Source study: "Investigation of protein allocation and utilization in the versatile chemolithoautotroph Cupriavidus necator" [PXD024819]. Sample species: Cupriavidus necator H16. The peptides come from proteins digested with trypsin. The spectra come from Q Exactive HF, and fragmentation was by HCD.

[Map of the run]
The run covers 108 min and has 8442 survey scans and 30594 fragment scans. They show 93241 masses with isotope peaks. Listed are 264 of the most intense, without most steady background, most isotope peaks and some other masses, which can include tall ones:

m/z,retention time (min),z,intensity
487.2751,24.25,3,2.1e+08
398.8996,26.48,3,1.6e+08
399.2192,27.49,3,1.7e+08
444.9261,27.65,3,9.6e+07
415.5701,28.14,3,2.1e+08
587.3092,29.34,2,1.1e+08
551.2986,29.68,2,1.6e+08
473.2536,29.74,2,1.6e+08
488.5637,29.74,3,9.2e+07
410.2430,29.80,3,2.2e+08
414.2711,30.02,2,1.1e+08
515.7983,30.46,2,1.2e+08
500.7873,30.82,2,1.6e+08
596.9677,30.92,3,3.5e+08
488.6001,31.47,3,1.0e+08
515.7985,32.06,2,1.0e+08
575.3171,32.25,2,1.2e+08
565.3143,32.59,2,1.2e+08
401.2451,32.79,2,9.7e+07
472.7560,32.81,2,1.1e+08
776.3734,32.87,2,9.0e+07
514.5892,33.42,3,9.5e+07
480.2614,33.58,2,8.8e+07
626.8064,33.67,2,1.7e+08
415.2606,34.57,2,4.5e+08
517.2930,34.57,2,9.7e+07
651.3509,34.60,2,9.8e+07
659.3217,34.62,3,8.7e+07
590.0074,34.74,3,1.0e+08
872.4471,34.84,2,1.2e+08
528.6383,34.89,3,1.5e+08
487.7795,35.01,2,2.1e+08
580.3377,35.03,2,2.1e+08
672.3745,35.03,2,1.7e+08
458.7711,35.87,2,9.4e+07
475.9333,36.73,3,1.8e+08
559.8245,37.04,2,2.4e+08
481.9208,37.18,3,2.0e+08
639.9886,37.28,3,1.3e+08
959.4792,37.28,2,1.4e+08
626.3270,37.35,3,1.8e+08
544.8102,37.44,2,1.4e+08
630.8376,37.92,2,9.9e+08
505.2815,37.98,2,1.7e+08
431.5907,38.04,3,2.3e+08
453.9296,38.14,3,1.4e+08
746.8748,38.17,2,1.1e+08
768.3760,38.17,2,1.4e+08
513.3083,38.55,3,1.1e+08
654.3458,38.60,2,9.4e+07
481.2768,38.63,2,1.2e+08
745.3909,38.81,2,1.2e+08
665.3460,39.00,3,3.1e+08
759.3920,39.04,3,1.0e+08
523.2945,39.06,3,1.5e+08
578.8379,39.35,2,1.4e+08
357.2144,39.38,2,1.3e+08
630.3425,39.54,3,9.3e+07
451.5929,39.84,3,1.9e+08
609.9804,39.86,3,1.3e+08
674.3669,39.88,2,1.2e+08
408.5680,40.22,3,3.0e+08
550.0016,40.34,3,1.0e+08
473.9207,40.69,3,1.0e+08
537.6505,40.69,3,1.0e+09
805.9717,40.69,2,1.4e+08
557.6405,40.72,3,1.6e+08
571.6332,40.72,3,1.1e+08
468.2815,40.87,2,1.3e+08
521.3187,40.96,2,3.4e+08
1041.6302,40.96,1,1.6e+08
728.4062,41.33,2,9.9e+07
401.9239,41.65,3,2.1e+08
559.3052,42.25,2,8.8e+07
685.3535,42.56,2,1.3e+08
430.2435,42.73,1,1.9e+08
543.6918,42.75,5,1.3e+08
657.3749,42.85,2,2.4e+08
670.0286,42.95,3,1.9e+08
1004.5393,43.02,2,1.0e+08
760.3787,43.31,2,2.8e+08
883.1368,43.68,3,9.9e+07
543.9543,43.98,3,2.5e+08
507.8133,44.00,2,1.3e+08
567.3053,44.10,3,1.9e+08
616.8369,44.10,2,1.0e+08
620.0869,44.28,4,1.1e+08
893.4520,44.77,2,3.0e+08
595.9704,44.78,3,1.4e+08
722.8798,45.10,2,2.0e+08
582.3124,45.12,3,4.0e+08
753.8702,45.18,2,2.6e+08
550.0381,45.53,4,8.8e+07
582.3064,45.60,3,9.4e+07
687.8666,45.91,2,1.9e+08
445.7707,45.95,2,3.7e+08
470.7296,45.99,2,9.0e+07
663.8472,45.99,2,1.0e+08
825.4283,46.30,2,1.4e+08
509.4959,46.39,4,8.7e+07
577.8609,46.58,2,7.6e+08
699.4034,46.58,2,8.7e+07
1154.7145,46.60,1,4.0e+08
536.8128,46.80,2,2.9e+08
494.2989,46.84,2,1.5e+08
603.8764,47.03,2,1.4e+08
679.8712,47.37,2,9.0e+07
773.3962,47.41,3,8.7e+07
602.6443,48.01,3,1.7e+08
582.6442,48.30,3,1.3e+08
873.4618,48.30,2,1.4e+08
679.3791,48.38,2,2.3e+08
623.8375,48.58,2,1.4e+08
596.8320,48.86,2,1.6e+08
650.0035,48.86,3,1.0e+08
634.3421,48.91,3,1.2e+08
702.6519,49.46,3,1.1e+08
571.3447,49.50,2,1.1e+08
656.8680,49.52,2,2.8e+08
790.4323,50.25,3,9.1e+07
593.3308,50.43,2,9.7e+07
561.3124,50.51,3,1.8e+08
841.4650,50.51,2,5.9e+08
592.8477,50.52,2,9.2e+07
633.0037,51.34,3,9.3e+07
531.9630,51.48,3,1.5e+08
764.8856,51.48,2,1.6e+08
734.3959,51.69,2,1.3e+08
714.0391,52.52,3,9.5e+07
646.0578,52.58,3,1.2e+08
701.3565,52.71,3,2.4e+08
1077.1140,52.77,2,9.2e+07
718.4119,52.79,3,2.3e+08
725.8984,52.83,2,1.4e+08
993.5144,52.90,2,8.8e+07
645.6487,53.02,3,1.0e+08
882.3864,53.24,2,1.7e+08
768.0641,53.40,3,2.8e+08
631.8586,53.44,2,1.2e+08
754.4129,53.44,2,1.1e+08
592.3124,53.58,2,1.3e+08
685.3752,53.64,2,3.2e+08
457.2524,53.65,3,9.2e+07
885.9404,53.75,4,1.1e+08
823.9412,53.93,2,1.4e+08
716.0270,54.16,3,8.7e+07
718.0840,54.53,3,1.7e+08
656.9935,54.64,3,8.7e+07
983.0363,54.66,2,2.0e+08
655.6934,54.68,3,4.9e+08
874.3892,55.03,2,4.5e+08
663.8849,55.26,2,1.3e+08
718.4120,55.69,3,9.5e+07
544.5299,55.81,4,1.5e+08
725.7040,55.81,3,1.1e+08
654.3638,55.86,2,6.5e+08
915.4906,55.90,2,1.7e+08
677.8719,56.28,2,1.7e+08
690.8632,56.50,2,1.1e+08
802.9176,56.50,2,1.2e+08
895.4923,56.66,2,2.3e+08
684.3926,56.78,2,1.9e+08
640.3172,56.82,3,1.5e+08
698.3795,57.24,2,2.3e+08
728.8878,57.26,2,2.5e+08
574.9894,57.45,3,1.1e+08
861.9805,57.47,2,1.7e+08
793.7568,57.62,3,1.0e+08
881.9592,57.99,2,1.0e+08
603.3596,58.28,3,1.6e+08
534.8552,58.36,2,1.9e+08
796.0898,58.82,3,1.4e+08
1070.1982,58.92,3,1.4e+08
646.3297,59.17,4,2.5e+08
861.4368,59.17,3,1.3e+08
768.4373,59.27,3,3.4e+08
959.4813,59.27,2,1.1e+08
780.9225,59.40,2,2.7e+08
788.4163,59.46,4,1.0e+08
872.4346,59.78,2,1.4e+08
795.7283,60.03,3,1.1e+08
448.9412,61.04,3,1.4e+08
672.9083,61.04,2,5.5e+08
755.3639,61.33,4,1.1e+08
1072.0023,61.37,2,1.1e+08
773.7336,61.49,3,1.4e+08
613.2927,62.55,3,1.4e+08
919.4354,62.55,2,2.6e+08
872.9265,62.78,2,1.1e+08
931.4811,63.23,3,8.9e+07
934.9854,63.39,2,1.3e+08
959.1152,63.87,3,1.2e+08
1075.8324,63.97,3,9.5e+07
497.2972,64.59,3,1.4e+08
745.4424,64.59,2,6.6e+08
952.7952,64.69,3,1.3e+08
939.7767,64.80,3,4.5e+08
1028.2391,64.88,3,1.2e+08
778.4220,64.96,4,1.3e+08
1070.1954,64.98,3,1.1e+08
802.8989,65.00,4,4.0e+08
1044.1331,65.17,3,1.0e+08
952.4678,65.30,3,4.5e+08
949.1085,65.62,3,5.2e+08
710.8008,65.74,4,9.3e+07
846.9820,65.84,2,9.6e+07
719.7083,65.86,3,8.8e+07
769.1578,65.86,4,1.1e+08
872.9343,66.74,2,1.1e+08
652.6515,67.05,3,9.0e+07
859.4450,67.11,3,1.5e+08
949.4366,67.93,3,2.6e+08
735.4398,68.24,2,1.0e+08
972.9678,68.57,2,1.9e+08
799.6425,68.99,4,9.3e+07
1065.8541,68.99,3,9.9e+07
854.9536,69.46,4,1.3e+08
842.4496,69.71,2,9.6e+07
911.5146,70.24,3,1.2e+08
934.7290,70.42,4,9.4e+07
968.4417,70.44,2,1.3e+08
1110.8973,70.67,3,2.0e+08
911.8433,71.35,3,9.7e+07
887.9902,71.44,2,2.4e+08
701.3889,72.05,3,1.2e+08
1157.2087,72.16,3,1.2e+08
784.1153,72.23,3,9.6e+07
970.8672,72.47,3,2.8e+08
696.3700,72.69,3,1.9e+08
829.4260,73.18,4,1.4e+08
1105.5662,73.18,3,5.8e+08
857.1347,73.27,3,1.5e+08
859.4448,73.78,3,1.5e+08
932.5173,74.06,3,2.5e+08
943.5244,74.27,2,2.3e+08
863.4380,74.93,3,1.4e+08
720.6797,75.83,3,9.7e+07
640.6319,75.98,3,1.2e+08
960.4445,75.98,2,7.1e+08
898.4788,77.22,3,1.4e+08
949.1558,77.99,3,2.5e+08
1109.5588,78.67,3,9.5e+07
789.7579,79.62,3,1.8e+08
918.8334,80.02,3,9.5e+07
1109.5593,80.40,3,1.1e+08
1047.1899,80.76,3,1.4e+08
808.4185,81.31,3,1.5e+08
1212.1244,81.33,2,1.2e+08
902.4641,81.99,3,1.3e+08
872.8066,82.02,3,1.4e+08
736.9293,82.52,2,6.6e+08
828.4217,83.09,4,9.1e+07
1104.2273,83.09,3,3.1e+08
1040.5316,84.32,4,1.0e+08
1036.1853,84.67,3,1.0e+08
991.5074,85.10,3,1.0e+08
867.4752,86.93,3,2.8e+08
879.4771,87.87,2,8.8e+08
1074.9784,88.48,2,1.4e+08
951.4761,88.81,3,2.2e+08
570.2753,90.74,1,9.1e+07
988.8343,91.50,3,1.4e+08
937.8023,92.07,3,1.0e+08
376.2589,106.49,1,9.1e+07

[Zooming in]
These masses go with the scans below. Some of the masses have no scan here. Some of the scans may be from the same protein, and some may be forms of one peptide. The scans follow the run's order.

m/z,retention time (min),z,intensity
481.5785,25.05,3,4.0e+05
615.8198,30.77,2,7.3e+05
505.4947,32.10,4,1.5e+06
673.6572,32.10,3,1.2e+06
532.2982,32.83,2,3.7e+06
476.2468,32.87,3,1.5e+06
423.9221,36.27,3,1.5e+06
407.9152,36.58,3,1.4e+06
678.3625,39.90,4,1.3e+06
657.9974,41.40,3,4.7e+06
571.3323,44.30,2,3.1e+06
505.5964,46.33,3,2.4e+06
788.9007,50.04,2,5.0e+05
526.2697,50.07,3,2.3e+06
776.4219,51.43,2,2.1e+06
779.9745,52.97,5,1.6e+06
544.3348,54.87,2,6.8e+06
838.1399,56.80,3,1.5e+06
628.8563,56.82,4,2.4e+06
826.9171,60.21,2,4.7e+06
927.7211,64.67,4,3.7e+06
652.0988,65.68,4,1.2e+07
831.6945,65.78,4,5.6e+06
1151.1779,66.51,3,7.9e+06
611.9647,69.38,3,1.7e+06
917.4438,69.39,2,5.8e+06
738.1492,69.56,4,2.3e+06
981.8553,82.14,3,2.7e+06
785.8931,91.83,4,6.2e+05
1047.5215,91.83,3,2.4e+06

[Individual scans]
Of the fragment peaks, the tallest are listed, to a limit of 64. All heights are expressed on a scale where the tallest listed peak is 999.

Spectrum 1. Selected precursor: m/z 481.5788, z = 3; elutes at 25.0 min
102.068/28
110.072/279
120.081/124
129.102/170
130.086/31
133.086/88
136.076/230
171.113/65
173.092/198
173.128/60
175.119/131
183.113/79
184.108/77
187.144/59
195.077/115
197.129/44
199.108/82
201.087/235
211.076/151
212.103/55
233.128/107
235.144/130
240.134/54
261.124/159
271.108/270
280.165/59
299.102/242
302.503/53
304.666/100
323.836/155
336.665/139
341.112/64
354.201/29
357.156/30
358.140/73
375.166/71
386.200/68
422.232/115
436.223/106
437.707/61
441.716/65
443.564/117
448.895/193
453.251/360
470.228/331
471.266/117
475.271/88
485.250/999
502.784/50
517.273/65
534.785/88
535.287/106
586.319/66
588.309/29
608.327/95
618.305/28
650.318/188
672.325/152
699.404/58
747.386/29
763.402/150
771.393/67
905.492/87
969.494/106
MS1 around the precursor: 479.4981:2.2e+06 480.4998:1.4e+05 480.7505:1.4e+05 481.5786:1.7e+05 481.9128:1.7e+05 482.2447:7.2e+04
Rank 1: NPYVPTVHM(ox)NVR
Chance of being right: 0.99
Source protein: Oxygen-dependent coproporphyrinogen-III oxidase (hemF, Q0KD61)
Explained peaks: 110.072 imm H | 136.076 imm Y | 175.119 y1 | 184.108 a2 | 195.077 b2-NH3 | 212.103 b2 | 304.666 y5-CH4SO++ | 336.665 y5++ | 354.201 y6-CH4SO++ | 357.156 b3-H2O | 358.140 b3-NH3 | 375.166 b3 | 386.200 y6++ | 443.564 y11+++ | 453.251 y8-CH4SO++ | 471.266 y4-CH4SO | 485.250 y8++ | 502.784 y9-CH4SO++ | 534.785 y9++ | 608.327 y5-CH4SO | 905.492 y8-CH4SO | 969.494 y8
Likely interfering peptide: AEIDVAM(ox)AK/2 at m/z 482.24, with 201.087 b2 | 436.223 y4 | 535.287 y5 | 650.318 y6 | 763.402 y7

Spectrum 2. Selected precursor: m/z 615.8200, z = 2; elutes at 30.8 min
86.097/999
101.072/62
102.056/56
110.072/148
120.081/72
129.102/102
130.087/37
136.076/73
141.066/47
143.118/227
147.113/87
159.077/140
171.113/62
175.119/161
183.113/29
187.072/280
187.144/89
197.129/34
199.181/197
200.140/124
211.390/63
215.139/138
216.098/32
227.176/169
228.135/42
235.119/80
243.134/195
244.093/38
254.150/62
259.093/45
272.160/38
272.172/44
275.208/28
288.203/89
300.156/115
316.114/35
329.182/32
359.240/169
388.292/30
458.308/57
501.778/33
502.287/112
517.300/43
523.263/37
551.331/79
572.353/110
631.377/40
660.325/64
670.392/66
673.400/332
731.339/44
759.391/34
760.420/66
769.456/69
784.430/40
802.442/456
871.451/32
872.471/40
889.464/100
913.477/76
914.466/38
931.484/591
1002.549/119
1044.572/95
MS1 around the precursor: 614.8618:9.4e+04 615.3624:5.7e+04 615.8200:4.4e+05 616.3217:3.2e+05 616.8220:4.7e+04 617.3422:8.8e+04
Rank 1: GEIEETNVALR
Chance of being right: 0.99
Source protein: histidine kinase (hoxJ, Q7WXU0)
Explained peaks: 86.097 imm L/I | 102.056 imm E | 143.118 int(VA-CO) | 159.077 a2 | 171.113 int(VA) | 175.119 y1 | 187.072 b2 | 215.139 int(EI-CO) | 216.098 int(TN) | 243.134 int(EI) | 259.093 int(EE) | 272.160 a3 | 288.203 y2 | 300.156 b3 | 359.240 y3 | 458.308 y4 | 572.353 y5 | 673.400 y6 | 784.430 y7-H2O | 802.442 y7 | 913.477 y8-H2O | 914.466 y8-NH3 | 931.484 y8 | 1044.572 y9

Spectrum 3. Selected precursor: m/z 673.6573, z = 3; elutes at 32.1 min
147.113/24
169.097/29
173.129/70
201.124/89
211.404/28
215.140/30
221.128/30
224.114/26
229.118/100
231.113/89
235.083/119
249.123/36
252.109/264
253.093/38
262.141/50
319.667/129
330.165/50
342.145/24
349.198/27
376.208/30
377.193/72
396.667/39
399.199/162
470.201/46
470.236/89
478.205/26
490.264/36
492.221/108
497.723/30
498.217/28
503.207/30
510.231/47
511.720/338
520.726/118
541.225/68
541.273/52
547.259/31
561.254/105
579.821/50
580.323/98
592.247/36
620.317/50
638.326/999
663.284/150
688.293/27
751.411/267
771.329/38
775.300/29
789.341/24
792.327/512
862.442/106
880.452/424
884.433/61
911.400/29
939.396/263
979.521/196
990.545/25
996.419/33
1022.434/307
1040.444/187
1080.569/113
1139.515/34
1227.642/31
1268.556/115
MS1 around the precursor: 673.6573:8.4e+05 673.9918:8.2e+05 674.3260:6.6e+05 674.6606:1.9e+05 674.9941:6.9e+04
Rank 1: NHPEGGAEFTVELPAAHDK
Chance of being right: 0.99
Source protein: histidine kinase (hoxJ, Q7WXU0)
Explained peaks: 147.113 y1 | 169.097 int(PA) | 173.129 int(TV-CO) | 201.124 int(TV) | 221.128 int(FT-CO) | 224.114 a2 | 229.118 int(VE) | 231.113 int(FT-H2O) | 235.083 b2-NH3 | 249.123 int(FT) | 252.109 b2 | 253.093 int(HD) | 262.141 y2 | 319.667 y6++ | 330.165 int(TVE) | 376.208 y7++ | 377.193 int(PAAH) | 396.667 b8++ | 399.199 y3 | 470.201 b9++ | 470.236 y4 | 478.205 b4 | 490.264 y9++ | 492.221 int(PAAHD) | 511.720 b10-H2O++ | 520.726 b10++ | 541.225 int(PEGGAE) | 541.273 y5 | 561.254 b11-H2O++ | 592.247 b6 | 620.317 y6-H2O | 638.326 y6 | 663.284 b7 | 751.411 y7 | 775.300 b8-NH3 | 792.327 b8 | 862.442 y8-H2O | 880.452 y8 | 884.433 y17++ | 911.400 a9 | 939.396 b9 | 979.521 y9 | 1022.434 b10-H2O | 1040.444 b10 | 1080.569 y10 | 1139.515 b11 | 1227.642 y11 | 1268.556 b12

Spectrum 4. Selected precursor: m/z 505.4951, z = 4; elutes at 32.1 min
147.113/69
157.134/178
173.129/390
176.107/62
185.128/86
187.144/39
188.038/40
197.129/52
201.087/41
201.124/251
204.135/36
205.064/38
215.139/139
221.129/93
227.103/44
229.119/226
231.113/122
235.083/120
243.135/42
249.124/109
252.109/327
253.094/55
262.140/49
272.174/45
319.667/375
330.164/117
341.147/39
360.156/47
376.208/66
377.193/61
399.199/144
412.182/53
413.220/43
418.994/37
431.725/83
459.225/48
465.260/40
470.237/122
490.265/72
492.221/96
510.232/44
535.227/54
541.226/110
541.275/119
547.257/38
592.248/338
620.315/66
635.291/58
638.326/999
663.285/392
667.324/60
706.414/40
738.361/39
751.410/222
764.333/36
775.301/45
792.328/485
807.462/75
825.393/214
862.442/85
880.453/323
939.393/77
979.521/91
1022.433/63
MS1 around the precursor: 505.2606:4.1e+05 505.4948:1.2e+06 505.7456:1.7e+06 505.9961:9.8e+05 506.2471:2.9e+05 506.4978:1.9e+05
Same neutral mass as scan 3, at another charge and at about the same time. Recurring here: that scan's y5, y6, y6++, y7, y7++, y8, y9 and y9++.
Rank 1: NHPEGGAEFTVELPAAHDK
Chance of being right: 0.99
Source protein: histidine kinase (hoxJ, Q7WXU0)
Explained peaks: 147.113 y1 | 173.129 int(TV-CO) | 201.087 int(AE) | 201.124 int(TV) | 215.139 int(EL-CO) | 221.129 int(FT-CO) | 227.103 int(PE) | 229.119 int(VE) | 231.113 int(FT-H2O) | 235.083 b2-NH3 | 243.135 int(EL) | 249.124 int(FT) | 252.109 b2 | 253.094 int(HD) | 262.140 y2 | 319.667 y6++ | 330.164 int(TVE) | 341.147 int(PEGG) | 376.208 y7++ | 377.193 int(PAAH) | 399.199 y3 | 412.182 int(PEGGA) | 431.725 y8-H2O++ | 470.237 y4 | 490.265 y9++ | 492.221 int(PAAHD) | 535.227 b5 | 541.226 int(PEGGAE) | 541.275 y5 | 592.248 b6 | 620.315 y6-H2O | 635.291 a7 | 638.326 y6 | 663.285 b7 | 751.410 y7 | 764.333 a8 | 775.301 b8-NH3 | 792.328 b8 | 862.442 y8-H2O | 880.453 y8 | 939.393 b9 | 979.521 y9 | 1022.433 b10-H2O

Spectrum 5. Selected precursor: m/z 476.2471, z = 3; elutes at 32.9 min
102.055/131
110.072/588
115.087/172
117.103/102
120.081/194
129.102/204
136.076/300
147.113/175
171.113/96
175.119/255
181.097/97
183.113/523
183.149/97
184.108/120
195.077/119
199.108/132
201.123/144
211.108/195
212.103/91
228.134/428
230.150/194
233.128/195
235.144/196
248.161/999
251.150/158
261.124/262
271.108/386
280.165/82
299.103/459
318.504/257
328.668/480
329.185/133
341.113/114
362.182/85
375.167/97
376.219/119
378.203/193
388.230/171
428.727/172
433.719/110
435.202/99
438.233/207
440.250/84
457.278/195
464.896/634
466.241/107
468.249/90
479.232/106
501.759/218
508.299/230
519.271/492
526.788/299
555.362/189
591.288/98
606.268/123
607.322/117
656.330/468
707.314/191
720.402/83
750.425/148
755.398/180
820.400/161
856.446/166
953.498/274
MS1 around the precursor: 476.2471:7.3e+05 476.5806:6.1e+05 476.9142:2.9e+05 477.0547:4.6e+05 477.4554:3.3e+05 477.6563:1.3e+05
Against scan 1, the neutral mass is about 16.00 Da lighter. The peaks in common include scan 1's b2, b3 and y1. Shifted by that mass, divided by the ion's charge: scan 1's y5++ to 328.668, y6++ to 378.203, y8 to 953.498, y9++ to 526.788, y11+++ to 438.233.
Rank 1: NPYVPTVHMNVR
Chance of being right: 0.99
Source protein: Oxygen-dependent coproporphyrinogen-III oxidase (hemF, Q0KD61)
Explained peaks: 110.072 imm H | 136.076 imm Y | 175.119 y1 | 184.108 a2 | 195.077 b2-NH3 | 212.103 b2 | 328.668 y5++ | 375.167 b3 | 378.203 y6++ | 388.230 y3 | 428.727 y7++ | 438.233 y11+++ | 468.249 y8-H2O++ | 519.271 y4 | 526.788 y9++ | 656.330 y5 | 755.398 y6 | 856.446 y7 | 953.498 y8
Likely interfering peptide: EVELHLTGNMER/3 at m/z 476.57, with 435.202 y3 | 606.268 y5 | 707.314 y6 | 820.400 y7

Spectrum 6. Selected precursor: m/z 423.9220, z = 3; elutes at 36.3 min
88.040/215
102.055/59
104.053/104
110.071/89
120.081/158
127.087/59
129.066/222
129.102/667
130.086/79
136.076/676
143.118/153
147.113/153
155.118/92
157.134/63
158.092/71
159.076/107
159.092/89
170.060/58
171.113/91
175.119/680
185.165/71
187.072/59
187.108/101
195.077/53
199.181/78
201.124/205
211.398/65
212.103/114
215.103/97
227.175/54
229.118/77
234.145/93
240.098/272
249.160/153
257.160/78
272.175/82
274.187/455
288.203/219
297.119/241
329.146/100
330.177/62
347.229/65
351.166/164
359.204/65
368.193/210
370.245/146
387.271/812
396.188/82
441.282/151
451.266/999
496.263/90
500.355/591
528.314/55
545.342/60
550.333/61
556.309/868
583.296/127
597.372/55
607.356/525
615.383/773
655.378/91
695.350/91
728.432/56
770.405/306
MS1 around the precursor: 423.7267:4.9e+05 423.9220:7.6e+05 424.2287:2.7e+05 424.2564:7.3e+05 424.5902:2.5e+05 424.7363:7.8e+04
Rank 1: KVAAADVDLLVR
Chance of being right: 0.99
Source protein: 2-methyl-aconitate isomerase (Q937N7)
Explained peaks: 88.040 imm D | 158.092 y1-NH3 | 175.119 y1 | 257.160 y2-NH3 | 274.187 y2 | 329.146 int(AAAD) | 370.245 b4 | 387.271 y3 | 441.282 b5 | 500.355 y4 | 528.314 a6 | 556.309 b6 | 597.372 y5-H2O | 615.383 y5 | 655.378 b7 | 770.405 b8

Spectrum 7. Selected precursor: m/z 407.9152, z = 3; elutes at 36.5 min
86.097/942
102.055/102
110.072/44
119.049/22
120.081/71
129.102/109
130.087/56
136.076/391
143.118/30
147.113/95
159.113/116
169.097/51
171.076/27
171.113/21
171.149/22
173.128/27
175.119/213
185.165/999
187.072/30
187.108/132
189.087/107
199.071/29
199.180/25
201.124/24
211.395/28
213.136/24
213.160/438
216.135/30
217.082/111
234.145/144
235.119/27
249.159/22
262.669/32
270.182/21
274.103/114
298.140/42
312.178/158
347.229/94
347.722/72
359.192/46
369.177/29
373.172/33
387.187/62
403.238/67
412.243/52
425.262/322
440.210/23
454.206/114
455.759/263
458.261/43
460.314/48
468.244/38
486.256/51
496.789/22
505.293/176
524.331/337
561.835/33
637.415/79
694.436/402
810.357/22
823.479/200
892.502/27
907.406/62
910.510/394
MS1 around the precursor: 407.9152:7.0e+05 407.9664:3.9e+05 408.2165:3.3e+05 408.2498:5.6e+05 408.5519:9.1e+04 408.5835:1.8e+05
Rank 1: VLVSEGLVLHR
Chance of being right: 0.99
Source protein: GntR family transcriptional regulator (E6A55_00370, A0AAE5ZAU8)
Explained peaks: 86.097 imm L/I | 102.055 imm E | 110.072 imm H | 143.118 int(GL-CO) | 159.113 int(VS-CO) | 169.097 int(VS-H2O) | 171.113 int(GL) | 175.119 y1 | 185.165 a2 | 187.072 int(EG) | 187.108 int(VS) | 189.087 int(SE-CO) | 199.071 int(SE-H2O) | 213.136 y3++ | 213.160 b2 | 217.082 int(SE) | 262.669 y4++ | 270.182 int(GLV) | 274.103 int(SEG) | 312.178 y2 | 347.722 y6++ | 373.172 int(VSEG) | 387.187 int(SEGL) | 403.238 y7-H2O++ | 412.243 y7++ | 425.262 y3 | 455.759 y8++ | 505.293 y9++ | 524.331 y4 | 561.835 y10++ | 637.415 y5 | 694.436 y6 | 823.479 y7 | 892.502 y8-H2O | 910.510 y8

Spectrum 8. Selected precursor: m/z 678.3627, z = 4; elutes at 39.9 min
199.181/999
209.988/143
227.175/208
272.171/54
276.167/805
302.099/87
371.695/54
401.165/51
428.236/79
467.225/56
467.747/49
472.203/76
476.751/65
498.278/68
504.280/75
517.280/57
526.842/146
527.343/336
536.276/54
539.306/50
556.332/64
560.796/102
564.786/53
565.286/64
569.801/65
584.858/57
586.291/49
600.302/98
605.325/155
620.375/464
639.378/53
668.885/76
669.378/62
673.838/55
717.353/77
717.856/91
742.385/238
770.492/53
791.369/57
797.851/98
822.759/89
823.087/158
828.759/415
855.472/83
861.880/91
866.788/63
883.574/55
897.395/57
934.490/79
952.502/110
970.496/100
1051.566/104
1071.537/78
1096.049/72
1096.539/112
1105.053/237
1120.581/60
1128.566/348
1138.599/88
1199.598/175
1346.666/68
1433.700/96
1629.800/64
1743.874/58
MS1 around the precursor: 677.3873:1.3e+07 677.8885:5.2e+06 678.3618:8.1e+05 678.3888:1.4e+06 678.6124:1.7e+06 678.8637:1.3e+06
Rank 1: LIGGQVRPQAGTVSFAGTDIHTLDTR
Chance of being right: 0.99
Source protein: ABC transporter ATP-binding protein (ttg2A, Q0K676)
Explained peaks: 199.181 a2 | 227.175 b2 | 276.167 y2 | 371.695 y6++ | 428.236 y7++ | 467.225 int(TDIH) | 476.751 y8-H2O++ | 504.280 y4 | 536.276 y9++ | 539.306 b11++ | 564.786 y10++ | 565.286 y10++ iso1 | 600.302 y11++ | 605.325 y5 | 639.378 b13++ | 673.838 y12++ | 717.353 y13++ | 717.856 y13++ iso1 | 742.385 y6 | 828.759 y24+++ | 855.472 y7 | 970.496 y8 | 1071.537 y9 | 1128.566 y10 | 1199.598 y11 | 1346.666 y12 | 1433.700 y13 | 1743.874 y17-H2O
Likely interfering peptide: DADVALLVGARPR/2 at m/z 676.89, with 272.171 y2 | 302.099 b3 | 401.165 b4 | 472.203 b5 | 556.332 y5

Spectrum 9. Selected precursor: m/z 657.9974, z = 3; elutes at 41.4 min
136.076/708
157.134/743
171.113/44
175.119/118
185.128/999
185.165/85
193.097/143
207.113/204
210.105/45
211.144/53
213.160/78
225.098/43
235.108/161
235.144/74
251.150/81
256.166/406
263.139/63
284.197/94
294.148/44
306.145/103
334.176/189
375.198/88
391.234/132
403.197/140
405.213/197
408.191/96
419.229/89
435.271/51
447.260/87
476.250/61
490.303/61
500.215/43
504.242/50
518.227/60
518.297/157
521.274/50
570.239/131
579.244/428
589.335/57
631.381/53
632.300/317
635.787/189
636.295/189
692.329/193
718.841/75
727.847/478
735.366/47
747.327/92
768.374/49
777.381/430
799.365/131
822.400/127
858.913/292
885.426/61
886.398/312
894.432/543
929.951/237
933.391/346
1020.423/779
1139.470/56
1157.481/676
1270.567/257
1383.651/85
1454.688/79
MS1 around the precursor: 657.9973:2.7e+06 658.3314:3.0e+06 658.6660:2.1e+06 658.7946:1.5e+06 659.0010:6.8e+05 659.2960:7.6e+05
Rank 1: LAAYVALLHSGEDGAEAER
Chance of being right: 0.99
Source protein: histidine kinase (hoxJ, Q7WXU0)
Explained peaks: 136.076 imm Y | 157.134 a2 | 171.113 int(VA) | 175.119 y1 | 185.128 b2 | 207.113 int(AY-CO) | 225.098 int(HS) | 235.108 int(AY) | 235.144 int(YV-CO) | 251.150 int(LH) | 256.166 b3 | 263.139 int(YV) | 284.197 int(VAL) | 306.145 int(AAY) | 334.176 int(AYV) | 375.198 y3 | 391.234 a4 | 405.213 int(AAYV) | 419.229 b4 | 435.271 int(ALLH) | 447.260 int(YVAL) | 490.303 a5 | 504.242 y4 | 518.297 b5 | 570.239 y11-H2O++ | 579.244 y11++ | 589.335 b6 | 632.300 y6 | 635.787 y12++ | 692.329 y13++ | 718.841 y14-H2O++ | 727.847 y14++ | 747.327 y7 | 768.374 y15-H2O++ | 777.381 y15++ | 858.913 y16++ | 885.426 y17-H2O++ | 894.432 y17++ | 929.951 y18++ | 933.391 y9 | 1020.423 y10 | 1139.470 y11-H2O | 1157.481 y11 | 1270.567 y12 | 1383.651 y13 | 1454.688 y14

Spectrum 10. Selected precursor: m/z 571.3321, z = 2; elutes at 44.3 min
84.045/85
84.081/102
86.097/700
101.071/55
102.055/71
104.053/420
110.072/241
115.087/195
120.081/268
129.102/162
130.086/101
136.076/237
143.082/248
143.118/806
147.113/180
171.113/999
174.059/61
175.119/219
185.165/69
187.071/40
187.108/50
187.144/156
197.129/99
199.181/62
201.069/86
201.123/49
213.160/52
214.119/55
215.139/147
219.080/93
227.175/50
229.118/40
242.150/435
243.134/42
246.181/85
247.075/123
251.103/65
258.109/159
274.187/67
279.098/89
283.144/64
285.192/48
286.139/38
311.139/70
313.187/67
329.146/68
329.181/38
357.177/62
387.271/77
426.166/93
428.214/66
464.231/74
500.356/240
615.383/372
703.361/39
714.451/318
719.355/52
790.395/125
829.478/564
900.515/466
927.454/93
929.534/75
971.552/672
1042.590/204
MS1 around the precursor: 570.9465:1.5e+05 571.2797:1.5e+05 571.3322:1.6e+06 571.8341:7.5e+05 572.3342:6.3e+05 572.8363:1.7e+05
Relative to scan 6, this peptide measures about 128.09 Da lighter. The peaks in common include scan 6's y1, y2, y3, y4 and y5. Shifted by that mass: scan 6's b4 to 242.150 (b3 here), b5 to 313.187 (b4 here), b6 to 428.214 (b5 here).
Rank 1: VAAADVDLLVR
Chance of being right: 0.99
Source protein: 2-methyl-aconitate isomerase (Q937N7)
Explained peaks: 86.097 imm L/I | 115.087 int(AA-CO) | 143.082 int(AA) | 143.118 a2 | 171.113 b2 | 175.119 y1 | 185.165 int(LV-CO) | 187.071 int(AD) | 199.181 int(LL-CO) | 201.123 int(DL-CO) | 213.160 int(LV) | 214.119 int(AAA) | 227.175 int(LL) | 229.118 int(DL) | 242.150 b3 | 258.109 int(AAD) | 274.187 y2 | 285.192 a4 | 286.139 int(ADV) | 313.187 b4 | 329.146 int(AAAD) | 357.177 int(AADV) | 387.271 y3 | 428.214 b5 | 500.356 y4 | 615.383 y5 | 714.451 y6 | 829.478 y7 | 900.515 y8 | 971.552 y9 | 1042.590 y10

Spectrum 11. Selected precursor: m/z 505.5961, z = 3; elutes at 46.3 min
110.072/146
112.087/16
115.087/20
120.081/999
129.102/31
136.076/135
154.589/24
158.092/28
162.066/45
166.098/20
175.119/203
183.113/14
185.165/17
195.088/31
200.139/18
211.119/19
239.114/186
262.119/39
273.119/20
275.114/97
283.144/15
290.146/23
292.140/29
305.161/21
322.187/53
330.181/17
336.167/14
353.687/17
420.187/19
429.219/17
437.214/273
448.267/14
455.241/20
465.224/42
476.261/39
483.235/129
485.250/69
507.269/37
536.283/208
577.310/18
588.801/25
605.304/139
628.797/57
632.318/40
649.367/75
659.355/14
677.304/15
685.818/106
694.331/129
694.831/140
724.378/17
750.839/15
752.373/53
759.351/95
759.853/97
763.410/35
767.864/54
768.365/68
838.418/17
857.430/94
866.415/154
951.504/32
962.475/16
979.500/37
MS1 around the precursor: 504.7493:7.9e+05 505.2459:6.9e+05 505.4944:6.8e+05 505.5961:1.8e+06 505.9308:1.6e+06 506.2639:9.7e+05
Rank 1: GRYVEFNLVFDR
Chance of being right: 0.99
Source protein: Oxygen-dependent coproporphyrinogen-III oxidase (hemF, Q0KD61)
Explained peaks: 112.087 imm R-NH3 | 120.081 imm F | 136.076 imm Y | 158.092 y1-NH3 | 175.119 y1 | 262.119 int(FN) | 273.119 y2-NH3 | 290.146 y2 | 420.187 y3-NH3 | 437.214 y3 | 448.267 a4 | 476.261 b4 | 536.283 y4 | 577.310 a5 | 605.304 b5 | 649.367 y5 | 724.378 a6 | 752.373 b6 | 763.410 y6 | 838.418 a7 | 866.415 b7 | 951.504 a8 | 962.475 b8-NH3 | 979.500 b8

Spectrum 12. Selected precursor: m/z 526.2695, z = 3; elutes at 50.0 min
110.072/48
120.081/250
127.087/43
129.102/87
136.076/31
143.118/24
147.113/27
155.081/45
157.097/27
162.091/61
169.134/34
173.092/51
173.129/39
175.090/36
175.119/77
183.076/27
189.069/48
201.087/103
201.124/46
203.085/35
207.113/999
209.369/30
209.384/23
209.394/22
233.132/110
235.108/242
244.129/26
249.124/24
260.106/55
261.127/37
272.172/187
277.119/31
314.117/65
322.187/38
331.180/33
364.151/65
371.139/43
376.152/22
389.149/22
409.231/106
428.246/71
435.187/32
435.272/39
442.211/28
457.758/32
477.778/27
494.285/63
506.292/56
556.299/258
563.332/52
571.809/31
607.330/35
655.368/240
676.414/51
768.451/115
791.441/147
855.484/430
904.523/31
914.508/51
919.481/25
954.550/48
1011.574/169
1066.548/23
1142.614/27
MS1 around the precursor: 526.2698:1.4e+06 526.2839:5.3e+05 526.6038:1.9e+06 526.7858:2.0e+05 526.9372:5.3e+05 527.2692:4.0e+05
Rank 1: SFEAMGVSLVFHPR
Chance of being right: 0.99
Source protein: Oxygen-dependent coproporphyrinogen-III oxidase (hemF, Q0KD61)
Explained peaks: 110.072 imm H | 120.081 imm F | 129.102 int(GV-CO) | 157.097 int(GV) | 173.092 int(EA-CO) | 173.129 int(SL-CO) | 175.090 int(AM-CO) | 175.119 y1 | 183.076 int(EA-H2O) | 189.069 int(MG) | 201.087 int(EA) | 201.124 int(SL) | 203.085 int(AM) | 207.113 a2 | 235.108 b2 | 244.129 int(GVS) | 249.124 int(FE-CO) | 260.106 int(AMG) | 272.172 y2 | 277.119 int(FE) | 364.151 b3 | 389.149 int(EAMG) | 409.231 y3 | 428.246 y7++ | 435.187 b4 | 477.778 y8++ | 506.292 y9++ | 556.299 y4 | 571.809 y10++ | 607.330 y11++ | 655.368 y5 | 768.451 y6 | 855.484 y7 | 954.550 y8 | 1011.574 y9 | 1142.614 y10

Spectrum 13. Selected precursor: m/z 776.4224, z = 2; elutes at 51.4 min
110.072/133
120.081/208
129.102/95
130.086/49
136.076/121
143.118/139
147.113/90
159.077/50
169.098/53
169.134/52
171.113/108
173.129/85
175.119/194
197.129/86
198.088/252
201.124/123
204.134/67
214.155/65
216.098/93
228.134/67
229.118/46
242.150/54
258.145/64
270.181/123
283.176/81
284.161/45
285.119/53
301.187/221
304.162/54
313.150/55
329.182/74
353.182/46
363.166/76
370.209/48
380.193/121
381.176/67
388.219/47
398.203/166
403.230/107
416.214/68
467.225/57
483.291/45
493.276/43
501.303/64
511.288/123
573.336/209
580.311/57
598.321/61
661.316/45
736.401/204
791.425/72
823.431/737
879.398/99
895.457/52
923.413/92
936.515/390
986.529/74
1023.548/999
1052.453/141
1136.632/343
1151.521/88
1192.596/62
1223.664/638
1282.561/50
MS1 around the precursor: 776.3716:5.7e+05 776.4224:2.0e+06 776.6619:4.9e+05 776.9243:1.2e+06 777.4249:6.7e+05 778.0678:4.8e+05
Rank 1: GTGLSLSISYGIVER
Chance of being right: 0.99
Source protein: histidine kinase (hoxJ, Q7WXU0)
Explained peaks: 136.076 imm Y | 143.118 int(GL-CO) | 159.077 b2 | 171.113 int(GL) | 173.129 int(LS-CO) | 175.119 y1 | 198.088 b3-H2O | 201.124 int(LS) | 216.098 b3 | 229.118 int(VE) | 258.145 int(GLS) | 270.181 int(GIV) | 301.187 a4 | 304.162 y2 | 329.182 b4 | 388.219 a5 | 398.203 b5-H2O | 403.230 y3 | 416.214 b5 | 511.288 b6-H2O | 573.336 y5 | 598.321 b7-H2O | 736.401 y6 | 823.431 y7 | 936.515 y8 | 1023.548 y9 | 1136.632 y10 | 1223.664 y11

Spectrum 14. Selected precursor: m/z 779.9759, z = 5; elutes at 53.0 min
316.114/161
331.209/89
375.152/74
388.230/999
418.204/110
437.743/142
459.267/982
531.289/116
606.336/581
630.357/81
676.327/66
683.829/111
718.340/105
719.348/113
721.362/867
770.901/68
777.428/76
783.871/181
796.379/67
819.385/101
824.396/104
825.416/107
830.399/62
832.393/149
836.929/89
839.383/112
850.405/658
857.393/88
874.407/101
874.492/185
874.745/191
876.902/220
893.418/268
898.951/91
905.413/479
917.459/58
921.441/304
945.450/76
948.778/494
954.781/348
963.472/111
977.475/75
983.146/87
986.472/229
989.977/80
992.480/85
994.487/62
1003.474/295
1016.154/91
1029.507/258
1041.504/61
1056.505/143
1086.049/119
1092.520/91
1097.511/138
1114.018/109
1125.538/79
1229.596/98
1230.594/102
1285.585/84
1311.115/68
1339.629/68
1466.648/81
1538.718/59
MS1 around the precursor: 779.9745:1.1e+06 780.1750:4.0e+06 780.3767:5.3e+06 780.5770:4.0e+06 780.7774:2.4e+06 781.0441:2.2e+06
Rank 1: ASTDPFVHQFVHAEADGPVPFHYAGPSLAEDFAGGVR
Chance of being right: 0.99
Source protein: ABC transporter ATP-binding protein (ttg2A, Q0K676)
Explained peaks: 316.114 int(EAD) | 331.209 y3 | 375.152 b4 | 388.230 y4 | 459.267 y5 | 606.336 y6 | 683.829 b12++ | 718.340 b7 | 719.348 b13++ | 721.362 y7 | 783.871 b14++ | 796.379 b22+++ | 819.385 b15++ | 832.393 y8-H2O | 850.405 y8 | 874.407 b24+++ | 874.745 b24+++ iso1 | 876.902 b16++ | 893.418 b25+++ | 905.413 b17++ | 921.441 y9 | 954.781 b27+++ | 992.480 b28+++ | 1003.474 b19++ | 1016.154 b29+++ | 1097.511 b31+++ | 1125.538 b21++ | 1229.596 b11 | 1230.594 b11 iso1 | 1311.115 b24++ | 1339.629 b25++

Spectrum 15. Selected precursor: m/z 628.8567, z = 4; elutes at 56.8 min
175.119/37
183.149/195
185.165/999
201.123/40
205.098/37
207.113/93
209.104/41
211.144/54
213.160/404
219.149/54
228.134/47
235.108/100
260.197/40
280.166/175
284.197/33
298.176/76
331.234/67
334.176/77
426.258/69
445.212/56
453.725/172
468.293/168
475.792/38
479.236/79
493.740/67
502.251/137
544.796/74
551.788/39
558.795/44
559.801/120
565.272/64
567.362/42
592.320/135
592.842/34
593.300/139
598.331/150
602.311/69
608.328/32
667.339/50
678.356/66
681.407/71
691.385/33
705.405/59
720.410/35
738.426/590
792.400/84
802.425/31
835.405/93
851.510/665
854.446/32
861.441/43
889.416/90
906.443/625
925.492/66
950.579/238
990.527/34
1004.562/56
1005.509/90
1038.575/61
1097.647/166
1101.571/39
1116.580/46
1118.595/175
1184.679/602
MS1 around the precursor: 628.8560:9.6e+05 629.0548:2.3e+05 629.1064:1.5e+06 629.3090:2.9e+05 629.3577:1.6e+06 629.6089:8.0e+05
Rank 1: LVAGVAHELNNPISFVLGNVHALK
Chance of being right: 0.99
Source protein: histidine kinase (hoxJ, Q7WXU0)
Explained peaks: 183.149 int(PI-CO) | 185.165 a2 | 201.123 int(IS) | 207.113 int(SF-CO) | 209.104 int(AH) | 211.144 int(PI) | 213.160 b2 | 228.134 int(LN) | 235.108 int(SF) | 260.197 y2 | 280.166 int(PIS-H2O) | 284.197 b3 | 298.176 int(PIS) | 331.234 y3 | 334.176 int(SFV) | 426.258 y8++ | 468.293 y4 | 475.792 y9++ | 559.801 b11++ | 567.362 y5 | 592.842 y11++ | 608.328 b12++ | 681.407 y6 | 738.426 y7 | 851.510 y8 | 950.579 y9 | 1004.562 b10 | 1097.647 y10 | 1101.571 b11-NH3 | 1118.595 b11 | 1184.679 y11

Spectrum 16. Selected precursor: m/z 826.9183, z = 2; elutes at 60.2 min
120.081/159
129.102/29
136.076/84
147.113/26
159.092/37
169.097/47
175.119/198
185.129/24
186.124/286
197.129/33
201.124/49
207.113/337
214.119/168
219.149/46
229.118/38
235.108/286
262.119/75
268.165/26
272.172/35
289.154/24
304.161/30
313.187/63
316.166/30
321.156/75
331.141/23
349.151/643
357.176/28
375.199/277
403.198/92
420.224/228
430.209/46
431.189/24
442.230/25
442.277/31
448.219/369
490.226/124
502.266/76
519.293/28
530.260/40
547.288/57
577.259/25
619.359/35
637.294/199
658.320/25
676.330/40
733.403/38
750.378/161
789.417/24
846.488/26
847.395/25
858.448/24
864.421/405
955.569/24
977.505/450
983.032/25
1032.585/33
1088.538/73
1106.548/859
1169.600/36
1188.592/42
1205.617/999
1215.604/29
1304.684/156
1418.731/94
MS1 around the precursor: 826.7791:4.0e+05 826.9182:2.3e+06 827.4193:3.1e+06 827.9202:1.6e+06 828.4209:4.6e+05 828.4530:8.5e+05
Rank 1: SFNVVELNLFDAER
Chance of being right: 0.99
Source protein: histidine kinase (hoxJ, Q7WXU0)
Explained peaks: 120.081 imm F | 175.119 y1 | 186.124 int(NV-CO) | 201.124 int(VE-CO) | 207.113 a2 | 214.119 int(NV) | 229.118 int(VE) | 235.108 b2 | 262.119 int(FN) | 304.161 y2 | 313.187 int(NVV) | 321.156 a3 | 331.141 b3-H2O | 349.151 b3 | 357.176 int(ELN) | 375.199 y3 | 420.224 a4 | 430.209 b4-H2O | 431.189 b4-NH3 | 442.230 int(NVVE) | 448.219 b4 | 490.226 y4 | 519.293 a5 | 530.260 b5-NH3 | 547.288 b5 | 637.294 y5 | 658.320 b6-H2O | 676.330 b6 | 750.378 y6 | 789.417 b7 | 847.395 y7-NH3 | 864.421 y7 | 977.505 y8 | 1088.538 y9-H2O | 1106.548 y9 | 1188.592 y10-NH3 | 1205.617 y10 | 1304.684 y11 | 1418.731 y12

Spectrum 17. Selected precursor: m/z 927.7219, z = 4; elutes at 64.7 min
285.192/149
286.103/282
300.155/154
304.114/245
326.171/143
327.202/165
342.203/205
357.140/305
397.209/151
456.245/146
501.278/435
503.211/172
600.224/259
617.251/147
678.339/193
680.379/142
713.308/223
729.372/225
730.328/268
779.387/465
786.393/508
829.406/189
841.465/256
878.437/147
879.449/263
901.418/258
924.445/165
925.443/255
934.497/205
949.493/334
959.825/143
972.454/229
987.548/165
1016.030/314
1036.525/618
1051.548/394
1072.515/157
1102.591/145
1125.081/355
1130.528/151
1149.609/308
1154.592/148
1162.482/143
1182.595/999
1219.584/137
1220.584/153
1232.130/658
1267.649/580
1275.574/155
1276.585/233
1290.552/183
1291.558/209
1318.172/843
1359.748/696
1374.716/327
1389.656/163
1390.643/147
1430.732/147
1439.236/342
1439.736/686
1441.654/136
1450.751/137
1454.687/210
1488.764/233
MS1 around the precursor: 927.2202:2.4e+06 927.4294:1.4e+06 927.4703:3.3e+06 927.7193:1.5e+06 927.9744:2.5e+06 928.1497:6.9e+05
Rank 1: TDSAQNLVELTAVDFAYADHGKPILSGLTMQFPR at M+2
Chance of being right: 0.99
Source protein: ABC transporter ATP-binding protein (ttg2A, Q0K676)
Explained peaks: 286.103 b3-H2O | 304.114 b3 | 327.202 int(NLV) | 342.203 int(LVE) | 357.140 b4-H2O | 456.245 int(NLVE) | 503.211 b5 | 600.224 b6-NH3 | 617.251 b6 | 678.339 y5 | 680.379 y12++ | 713.308 b7-NH3 | 779.387 y6 | 829.406 b8 | 841.465 y15++ | 934.497 y17++ | 949.493 y8 | 959.825 y26+++ | 1016.030 y18++ | 1036.525 y9 | 1051.548 y19++ | 1125.081 y20++ | 1149.609 y10 | 1182.595 y21++ | 1232.130 y22++ | 1267.649 y23++ | 1318.172 y24++ | 1359.748 y12 | 1374.716 y25++ | 1430.732 y26-NH3++ | 1439.236 y26++ | 1439.736 y26++ iso1 | 1488.764 y27++

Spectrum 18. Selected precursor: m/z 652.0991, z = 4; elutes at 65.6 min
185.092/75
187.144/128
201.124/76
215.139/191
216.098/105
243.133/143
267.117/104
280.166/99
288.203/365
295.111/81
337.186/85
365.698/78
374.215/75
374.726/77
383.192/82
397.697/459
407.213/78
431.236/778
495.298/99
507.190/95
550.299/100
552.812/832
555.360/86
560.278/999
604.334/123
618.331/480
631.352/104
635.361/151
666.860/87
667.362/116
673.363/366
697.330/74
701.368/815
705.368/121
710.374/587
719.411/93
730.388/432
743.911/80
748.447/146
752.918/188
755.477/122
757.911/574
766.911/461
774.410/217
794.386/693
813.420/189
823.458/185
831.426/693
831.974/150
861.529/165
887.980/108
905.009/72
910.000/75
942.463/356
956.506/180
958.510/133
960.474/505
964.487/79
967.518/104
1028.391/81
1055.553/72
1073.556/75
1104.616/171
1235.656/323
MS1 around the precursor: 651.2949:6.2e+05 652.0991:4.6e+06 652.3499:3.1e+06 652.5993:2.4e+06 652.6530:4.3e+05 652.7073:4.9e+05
Rank 1: LRIDHILQDMPSLIEGTLEGAQR
Chance of being right: 0.99
Source protein: histidine kinase (hoxJ, Q7WXU0)
Explained peaks: 185.092 int(PS) | 187.144 int(TL-CO) | 201.124 int(SL) | 215.139 int(TL) | 243.133 int(IE) | 337.186 y6++ | 374.215 y3 | 374.726 b6++ | 407.213 y8-H2O++ | 431.236 y4 | 495.298 b8++ | 552.812 b9++ | 560.278 y5 | 618.331 b10++ | 635.361 b5 | 666.860 b11++ | 667.362 b11++ iso1 | 673.363 y6 | 701.368 b12-H2O++ | 710.374 b12++ | 748.447 b6 | 757.911 b13-H2O++ | 766.911 b13++ | 774.410 y7 | 813.420 y8-H2O | 823.458 b14++ | 831.426 y8 | 861.529 b7 | 887.980 b15++ | 942.463 y9-H2O | 960.474 y9 | 1055.553 y10-H2O | 1073.556 y10 | 1104.616 b9 | 1235.656 b10
Likely interfering peptide: NTYWEM(ox)FGLPM(ox)FDLR/3 at m/z 651.30, with 216.098 b2 | 288.203 y2 | 550.299 y4 | 697.330 y5 | 794.386 y6 | 964.487 y8

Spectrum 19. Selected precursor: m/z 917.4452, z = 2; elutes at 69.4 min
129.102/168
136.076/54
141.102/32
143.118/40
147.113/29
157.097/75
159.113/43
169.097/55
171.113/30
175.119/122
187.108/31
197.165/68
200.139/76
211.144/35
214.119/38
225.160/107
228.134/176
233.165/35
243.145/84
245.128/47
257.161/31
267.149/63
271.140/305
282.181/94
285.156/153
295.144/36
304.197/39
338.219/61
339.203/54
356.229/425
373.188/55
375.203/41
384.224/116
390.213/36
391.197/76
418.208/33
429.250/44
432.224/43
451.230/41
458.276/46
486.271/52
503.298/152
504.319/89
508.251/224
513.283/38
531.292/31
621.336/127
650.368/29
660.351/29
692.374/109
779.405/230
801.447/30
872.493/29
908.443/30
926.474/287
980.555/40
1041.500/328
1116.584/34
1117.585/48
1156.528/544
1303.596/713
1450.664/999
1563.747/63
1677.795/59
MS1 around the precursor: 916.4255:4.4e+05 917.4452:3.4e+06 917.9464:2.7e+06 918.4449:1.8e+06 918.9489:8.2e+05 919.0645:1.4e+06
Rank 1: GVGGIFFDDFSALGFER
Chance of being right: 0.99
Source protein: Oxygen-dependent coproporphyrinogen-III oxidase (hemF, Q0KD61)
Explained peaks: 129.102 a2 | 143.118 int(GI-CO) | 157.097 b2 | 171.113 int(GI) | 175.119 y1 | 214.119 b3 | 228.134 int(GGI) | 243.145 a4 | 267.149 int(FF-CO) | 271.140 b4 | 295.144 int(FF) | 356.229 a5 | 375.203 int(GGIF) | 384.224 b5 | 451.230 y3 | 503.298 a6 | 508.251 y4 | 513.283 b6-H2O | 531.292 b6 | 621.336 y5 | 660.351 b7-H2O | 692.374 y6 | 779.405 y7 | 908.443 precursor-H2O++ | 926.474 y8 | 1041.500 y9 | 1156.528 y10 | 1303.596 y11 | 1450.664 y12 | 1563.747 y13 | 1677.795 y15

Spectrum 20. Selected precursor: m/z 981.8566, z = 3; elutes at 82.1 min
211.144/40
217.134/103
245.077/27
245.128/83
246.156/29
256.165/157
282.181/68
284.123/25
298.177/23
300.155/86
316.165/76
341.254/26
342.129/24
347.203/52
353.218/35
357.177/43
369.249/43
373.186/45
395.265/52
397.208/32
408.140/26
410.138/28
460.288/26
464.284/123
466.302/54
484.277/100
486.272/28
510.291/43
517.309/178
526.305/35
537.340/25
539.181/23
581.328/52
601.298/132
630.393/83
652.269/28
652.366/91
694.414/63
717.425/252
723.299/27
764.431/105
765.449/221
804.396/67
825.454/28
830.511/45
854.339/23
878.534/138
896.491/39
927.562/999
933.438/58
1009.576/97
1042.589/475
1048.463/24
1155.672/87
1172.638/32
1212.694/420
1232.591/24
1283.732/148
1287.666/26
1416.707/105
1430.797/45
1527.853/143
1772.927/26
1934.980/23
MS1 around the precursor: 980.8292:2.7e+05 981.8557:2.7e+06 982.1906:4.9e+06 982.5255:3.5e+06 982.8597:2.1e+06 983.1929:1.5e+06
Rank 1: AIALDPALLMYDEPFAGLDPISLGLTAR
Chance of being right: 0.99
Source protein: ABC transporter ATP-binding protein (ttg2A, Q0K676)
Explained peaks: 211.144 int(PI) | 217.134 int(PF-CO) | 245.077 int(DE) | 245.128 int(PF) | 246.156 y2 | 256.165 b3 | 282.181 int(PAL) | 284.123 int(DPA) | 298.177 int(PIS) | 300.155 int(ALD) | 316.165 int(PFA) | 341.254 a4 | 342.129 int(DEP) | 347.203 y3 | 357.177 int(AGLD) | 369.249 b4 | 373.186 int(PFAG) | 395.265 int(PALL) | 397.208 int(ALDP) | 408.140 int(YDE) | 410.138 int(MYD) | 460.288 y4 | 464.284 y9++ | 484.277 b5 | 486.272 int(PFAGL) | 517.309 y5 | 526.305 int(PALLM) | 539.181 int(MYDE) | 581.328 b6 | 601.298 int(PFAGLD) | 630.393 y6 | 652.366 b7 | 717.425 y7 | 764.431 y15++ | 765.449 b8 | 830.511 y8 | 878.534 b9 | 927.562 y9 | 1009.576 b10 | 1042.589 y10 | 1155.672 y11 | 1172.638 b11 | 1212.694 y12 | 1283.732 y13 | 1287.666 b12 | 1416.707 b13 | 1430.797 y14 | 1527.853 y15 | 1934.980 y18

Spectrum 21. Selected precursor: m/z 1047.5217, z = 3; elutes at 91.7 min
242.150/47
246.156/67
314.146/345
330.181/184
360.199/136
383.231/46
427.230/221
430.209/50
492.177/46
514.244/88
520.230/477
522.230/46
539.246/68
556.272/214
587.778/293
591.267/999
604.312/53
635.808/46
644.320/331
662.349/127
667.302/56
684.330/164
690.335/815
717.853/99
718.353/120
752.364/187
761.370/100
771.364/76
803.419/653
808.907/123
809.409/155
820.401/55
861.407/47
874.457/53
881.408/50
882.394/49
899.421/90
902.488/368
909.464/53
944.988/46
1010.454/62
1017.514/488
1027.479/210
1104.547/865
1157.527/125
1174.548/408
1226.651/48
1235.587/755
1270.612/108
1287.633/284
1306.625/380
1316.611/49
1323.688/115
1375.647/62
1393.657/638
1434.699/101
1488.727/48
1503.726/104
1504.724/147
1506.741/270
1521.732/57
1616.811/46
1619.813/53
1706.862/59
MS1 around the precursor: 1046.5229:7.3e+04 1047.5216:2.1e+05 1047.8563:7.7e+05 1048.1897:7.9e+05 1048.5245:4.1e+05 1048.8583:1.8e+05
Rank 1: NAQLEQSQQFIFSLLSAMSDVLVAC(cam)NAR
Chance of being right: 0.99
Source protein: histidine kinase (hoxJ, Q7WXU0)
Explained peaks: 242.150 int(QL) | 246.156 y2 | 314.146 b3 | 360.199 y3 | 427.230 b4 | 520.230 y4 | 539.246 b5-NH3 | 556.272 b5 | 591.267 y5 | 667.302 b6-NH3 | 684.330 b6 | 690.335 y6 | 771.364 b7 | 803.419 y7 | 881.408 b8-H2O | 882.394 b8-NH3 | 899.421 b8 | 902.488 y8 | 1010.454 b9-NH3 | 1017.514 y9 | 1027.479 b9 | 1104.547 y10 | 1157.527 b10-NH3 | 1174.548 b10 | 1235.587 y11 | 1270.612 b11-NH3 | 1287.633 b11 | 1306.625 y12 | 1375.647 y13-H2O | 1393.657 y13 | 1434.699 b12 | 1488.727 y14-H2O | 1503.726 b13-H2O | 1504.724 b13-H2O iso1 | 1506.741 y14 | 1521.732 b13 | 1616.811 b14-H2O | 1619.813 y15 | 1706.862 y16

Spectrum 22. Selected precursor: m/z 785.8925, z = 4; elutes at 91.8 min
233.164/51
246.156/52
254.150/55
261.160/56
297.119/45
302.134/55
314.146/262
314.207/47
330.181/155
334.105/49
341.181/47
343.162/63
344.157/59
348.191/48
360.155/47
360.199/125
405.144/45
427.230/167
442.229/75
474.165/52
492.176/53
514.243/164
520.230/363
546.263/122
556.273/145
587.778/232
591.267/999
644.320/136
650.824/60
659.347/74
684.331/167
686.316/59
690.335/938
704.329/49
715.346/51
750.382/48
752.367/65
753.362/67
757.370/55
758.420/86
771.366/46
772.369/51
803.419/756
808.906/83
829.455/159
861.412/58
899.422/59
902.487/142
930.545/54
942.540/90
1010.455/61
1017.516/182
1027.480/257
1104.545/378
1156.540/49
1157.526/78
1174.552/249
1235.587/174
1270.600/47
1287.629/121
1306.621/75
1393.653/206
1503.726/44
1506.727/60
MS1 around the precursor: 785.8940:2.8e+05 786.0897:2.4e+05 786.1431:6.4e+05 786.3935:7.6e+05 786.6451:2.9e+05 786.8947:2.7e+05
Same neutral mass as scan 21, at another charge and at about the same time. Shared peaks include scan 21's y7, y8, y9, y10, y11, y12, y13 and y14.
Rank 1: NAQLEQSQQFIFSLLSAMSDVLVAC(cam)NAR
Chance of being right: 0.99
Source protein: histidine kinase (hoxJ, Q7WXU0)
Explained peaks: 233.164 int(FI-CO) | 246.156 y2 | 261.160 int(FI) | 297.119 b3-NH3 | 302.134 int(SDV) | 314.146 b3 | 314.207 int(SLL) | 330.181 int(IFS-H2O) | 334.105 int(MSD) | 344.157 int(QSQ) | 348.191 int(IFS) | 360.199 y3 | 405.144 int(AMSD) | 427.230 b4 | 442.229 int(AQLE) | 520.230 y4 | 556.273 b5 | 591.267 y5 | 684.331 b6 | 690.335 y6 | 771.366 b7 | 803.419 y7 | 899.422 b8 | 902.487 y8 | 1010.455 b9-NH3 | 1017.516 y9 | 1027.480 b9 | 1104.545 y10 | 1156.540 b10-H2O | 1157.526 b10-NH3 | 1174.552 b10 | 1235.587 y11 | 1270.600 b11-NH3 | 1287.629 b11 | 1306.621 y12 | 1393.653 y13 | 1503.726 b13-H2O | 1506.727 y14

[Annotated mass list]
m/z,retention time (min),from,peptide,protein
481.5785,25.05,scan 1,NPYVPTVHM(ox)NVR,hemF
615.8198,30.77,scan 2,GEIEETNVALR,hoxJ
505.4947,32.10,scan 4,NHPEGGAEFTVELPAAHDK,hoxJ
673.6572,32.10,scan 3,NHPEGGAEFTVELPAAHDK,hoxJ
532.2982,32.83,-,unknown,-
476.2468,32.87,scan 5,NPYVPTVHMNVR,hemF
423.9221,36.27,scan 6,KVAAADVDLLVR,2-methyl-aconitate isomerase (Q937N7)
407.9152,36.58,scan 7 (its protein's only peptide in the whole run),VLVSEGLVLHR,GntR family transcriptional regulator (A0AAE5ZAU8) (rests on one peptide)
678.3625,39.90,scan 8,LIGGQVRPQAGTVSFAGTDIHTLDTR,ttg2A
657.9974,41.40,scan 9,LAAYVALLHSGEDGAEAER,hoxJ
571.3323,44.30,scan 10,VAAADVDLLVR,2-methyl-aconitate isomerase (Q937N7)
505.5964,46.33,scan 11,GRYVEFNLVFDR,hemF
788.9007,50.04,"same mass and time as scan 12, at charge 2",SFEAMGVSLVFHPR,hemF
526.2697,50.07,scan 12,SFEAMGVSLVFHPR,hemF
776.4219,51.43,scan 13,GTGLSLSISYGIVER,hoxJ
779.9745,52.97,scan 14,ASTDPFVHQFVHAEADGPVPFHYAGPSLAEDFAGGVR,ttg2A
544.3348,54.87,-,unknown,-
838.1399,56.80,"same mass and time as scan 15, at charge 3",LVAGVAHELNNPISFVLGNVHALK,hoxJ
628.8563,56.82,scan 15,LVAGVAHELNNPISFVLGNVHALK,hoxJ
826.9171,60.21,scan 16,SFNVVELNLFDAER,hoxJ
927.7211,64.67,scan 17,TDSAQNLVELTAVDFAYADHGKPILSGLTMQFPR at M+2,ttg2A
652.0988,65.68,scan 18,LRIDHILQDMPSLIEGTLEGAQR,hoxJ
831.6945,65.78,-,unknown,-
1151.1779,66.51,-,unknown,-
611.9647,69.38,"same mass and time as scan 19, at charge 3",GVGGIFFDDFSALGFER,hemF
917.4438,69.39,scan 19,GVGGIFFDDFSALGFER,hemF
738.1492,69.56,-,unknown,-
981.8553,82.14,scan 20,AIALDPALLMYDEPFAGLDPISLGLTAR,ttg2A
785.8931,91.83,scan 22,NAQLEQSQQFIFSLLSAMSDVLVAC(cam)NAR,hoxJ
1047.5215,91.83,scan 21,NAQLEQSQQFIFSLLSAMSDVLVAC(cam)NAR,hoxJ

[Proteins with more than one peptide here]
- Scans 1, 5, 11, 12 and 19: 4 peptides of Oxygen-dependent coproporphyrinogen-III oxidase (hemF, Q0KD61). These scans cover residues 88-113, 184-200 and 241-252 of its 303 residues.
- Scans 2, 3, 4, 9, 13, 15, 16, 18, 21 and 22: 8 peptides of histidine kinase (hoxJ, Q7WXU0). These scans cover residues 58-96, 136-149, 214-237, 243-261, 266-288, 418-432 and 441-459 of its 466 residues.
- Scans 6 and 10: 2 peptides of 2-methyl-aconitate isomerase (Q937N7). These scans cover residues 295-306 of its 396 residues.
- Scans 8, 14, 17 and 20: 4 peptides of ABC transporter ATP-binding protein (ttg2A, Q0K676). These scans cover residues 2-35, 55-80, 160-187 and 236-272 of its 272 residues.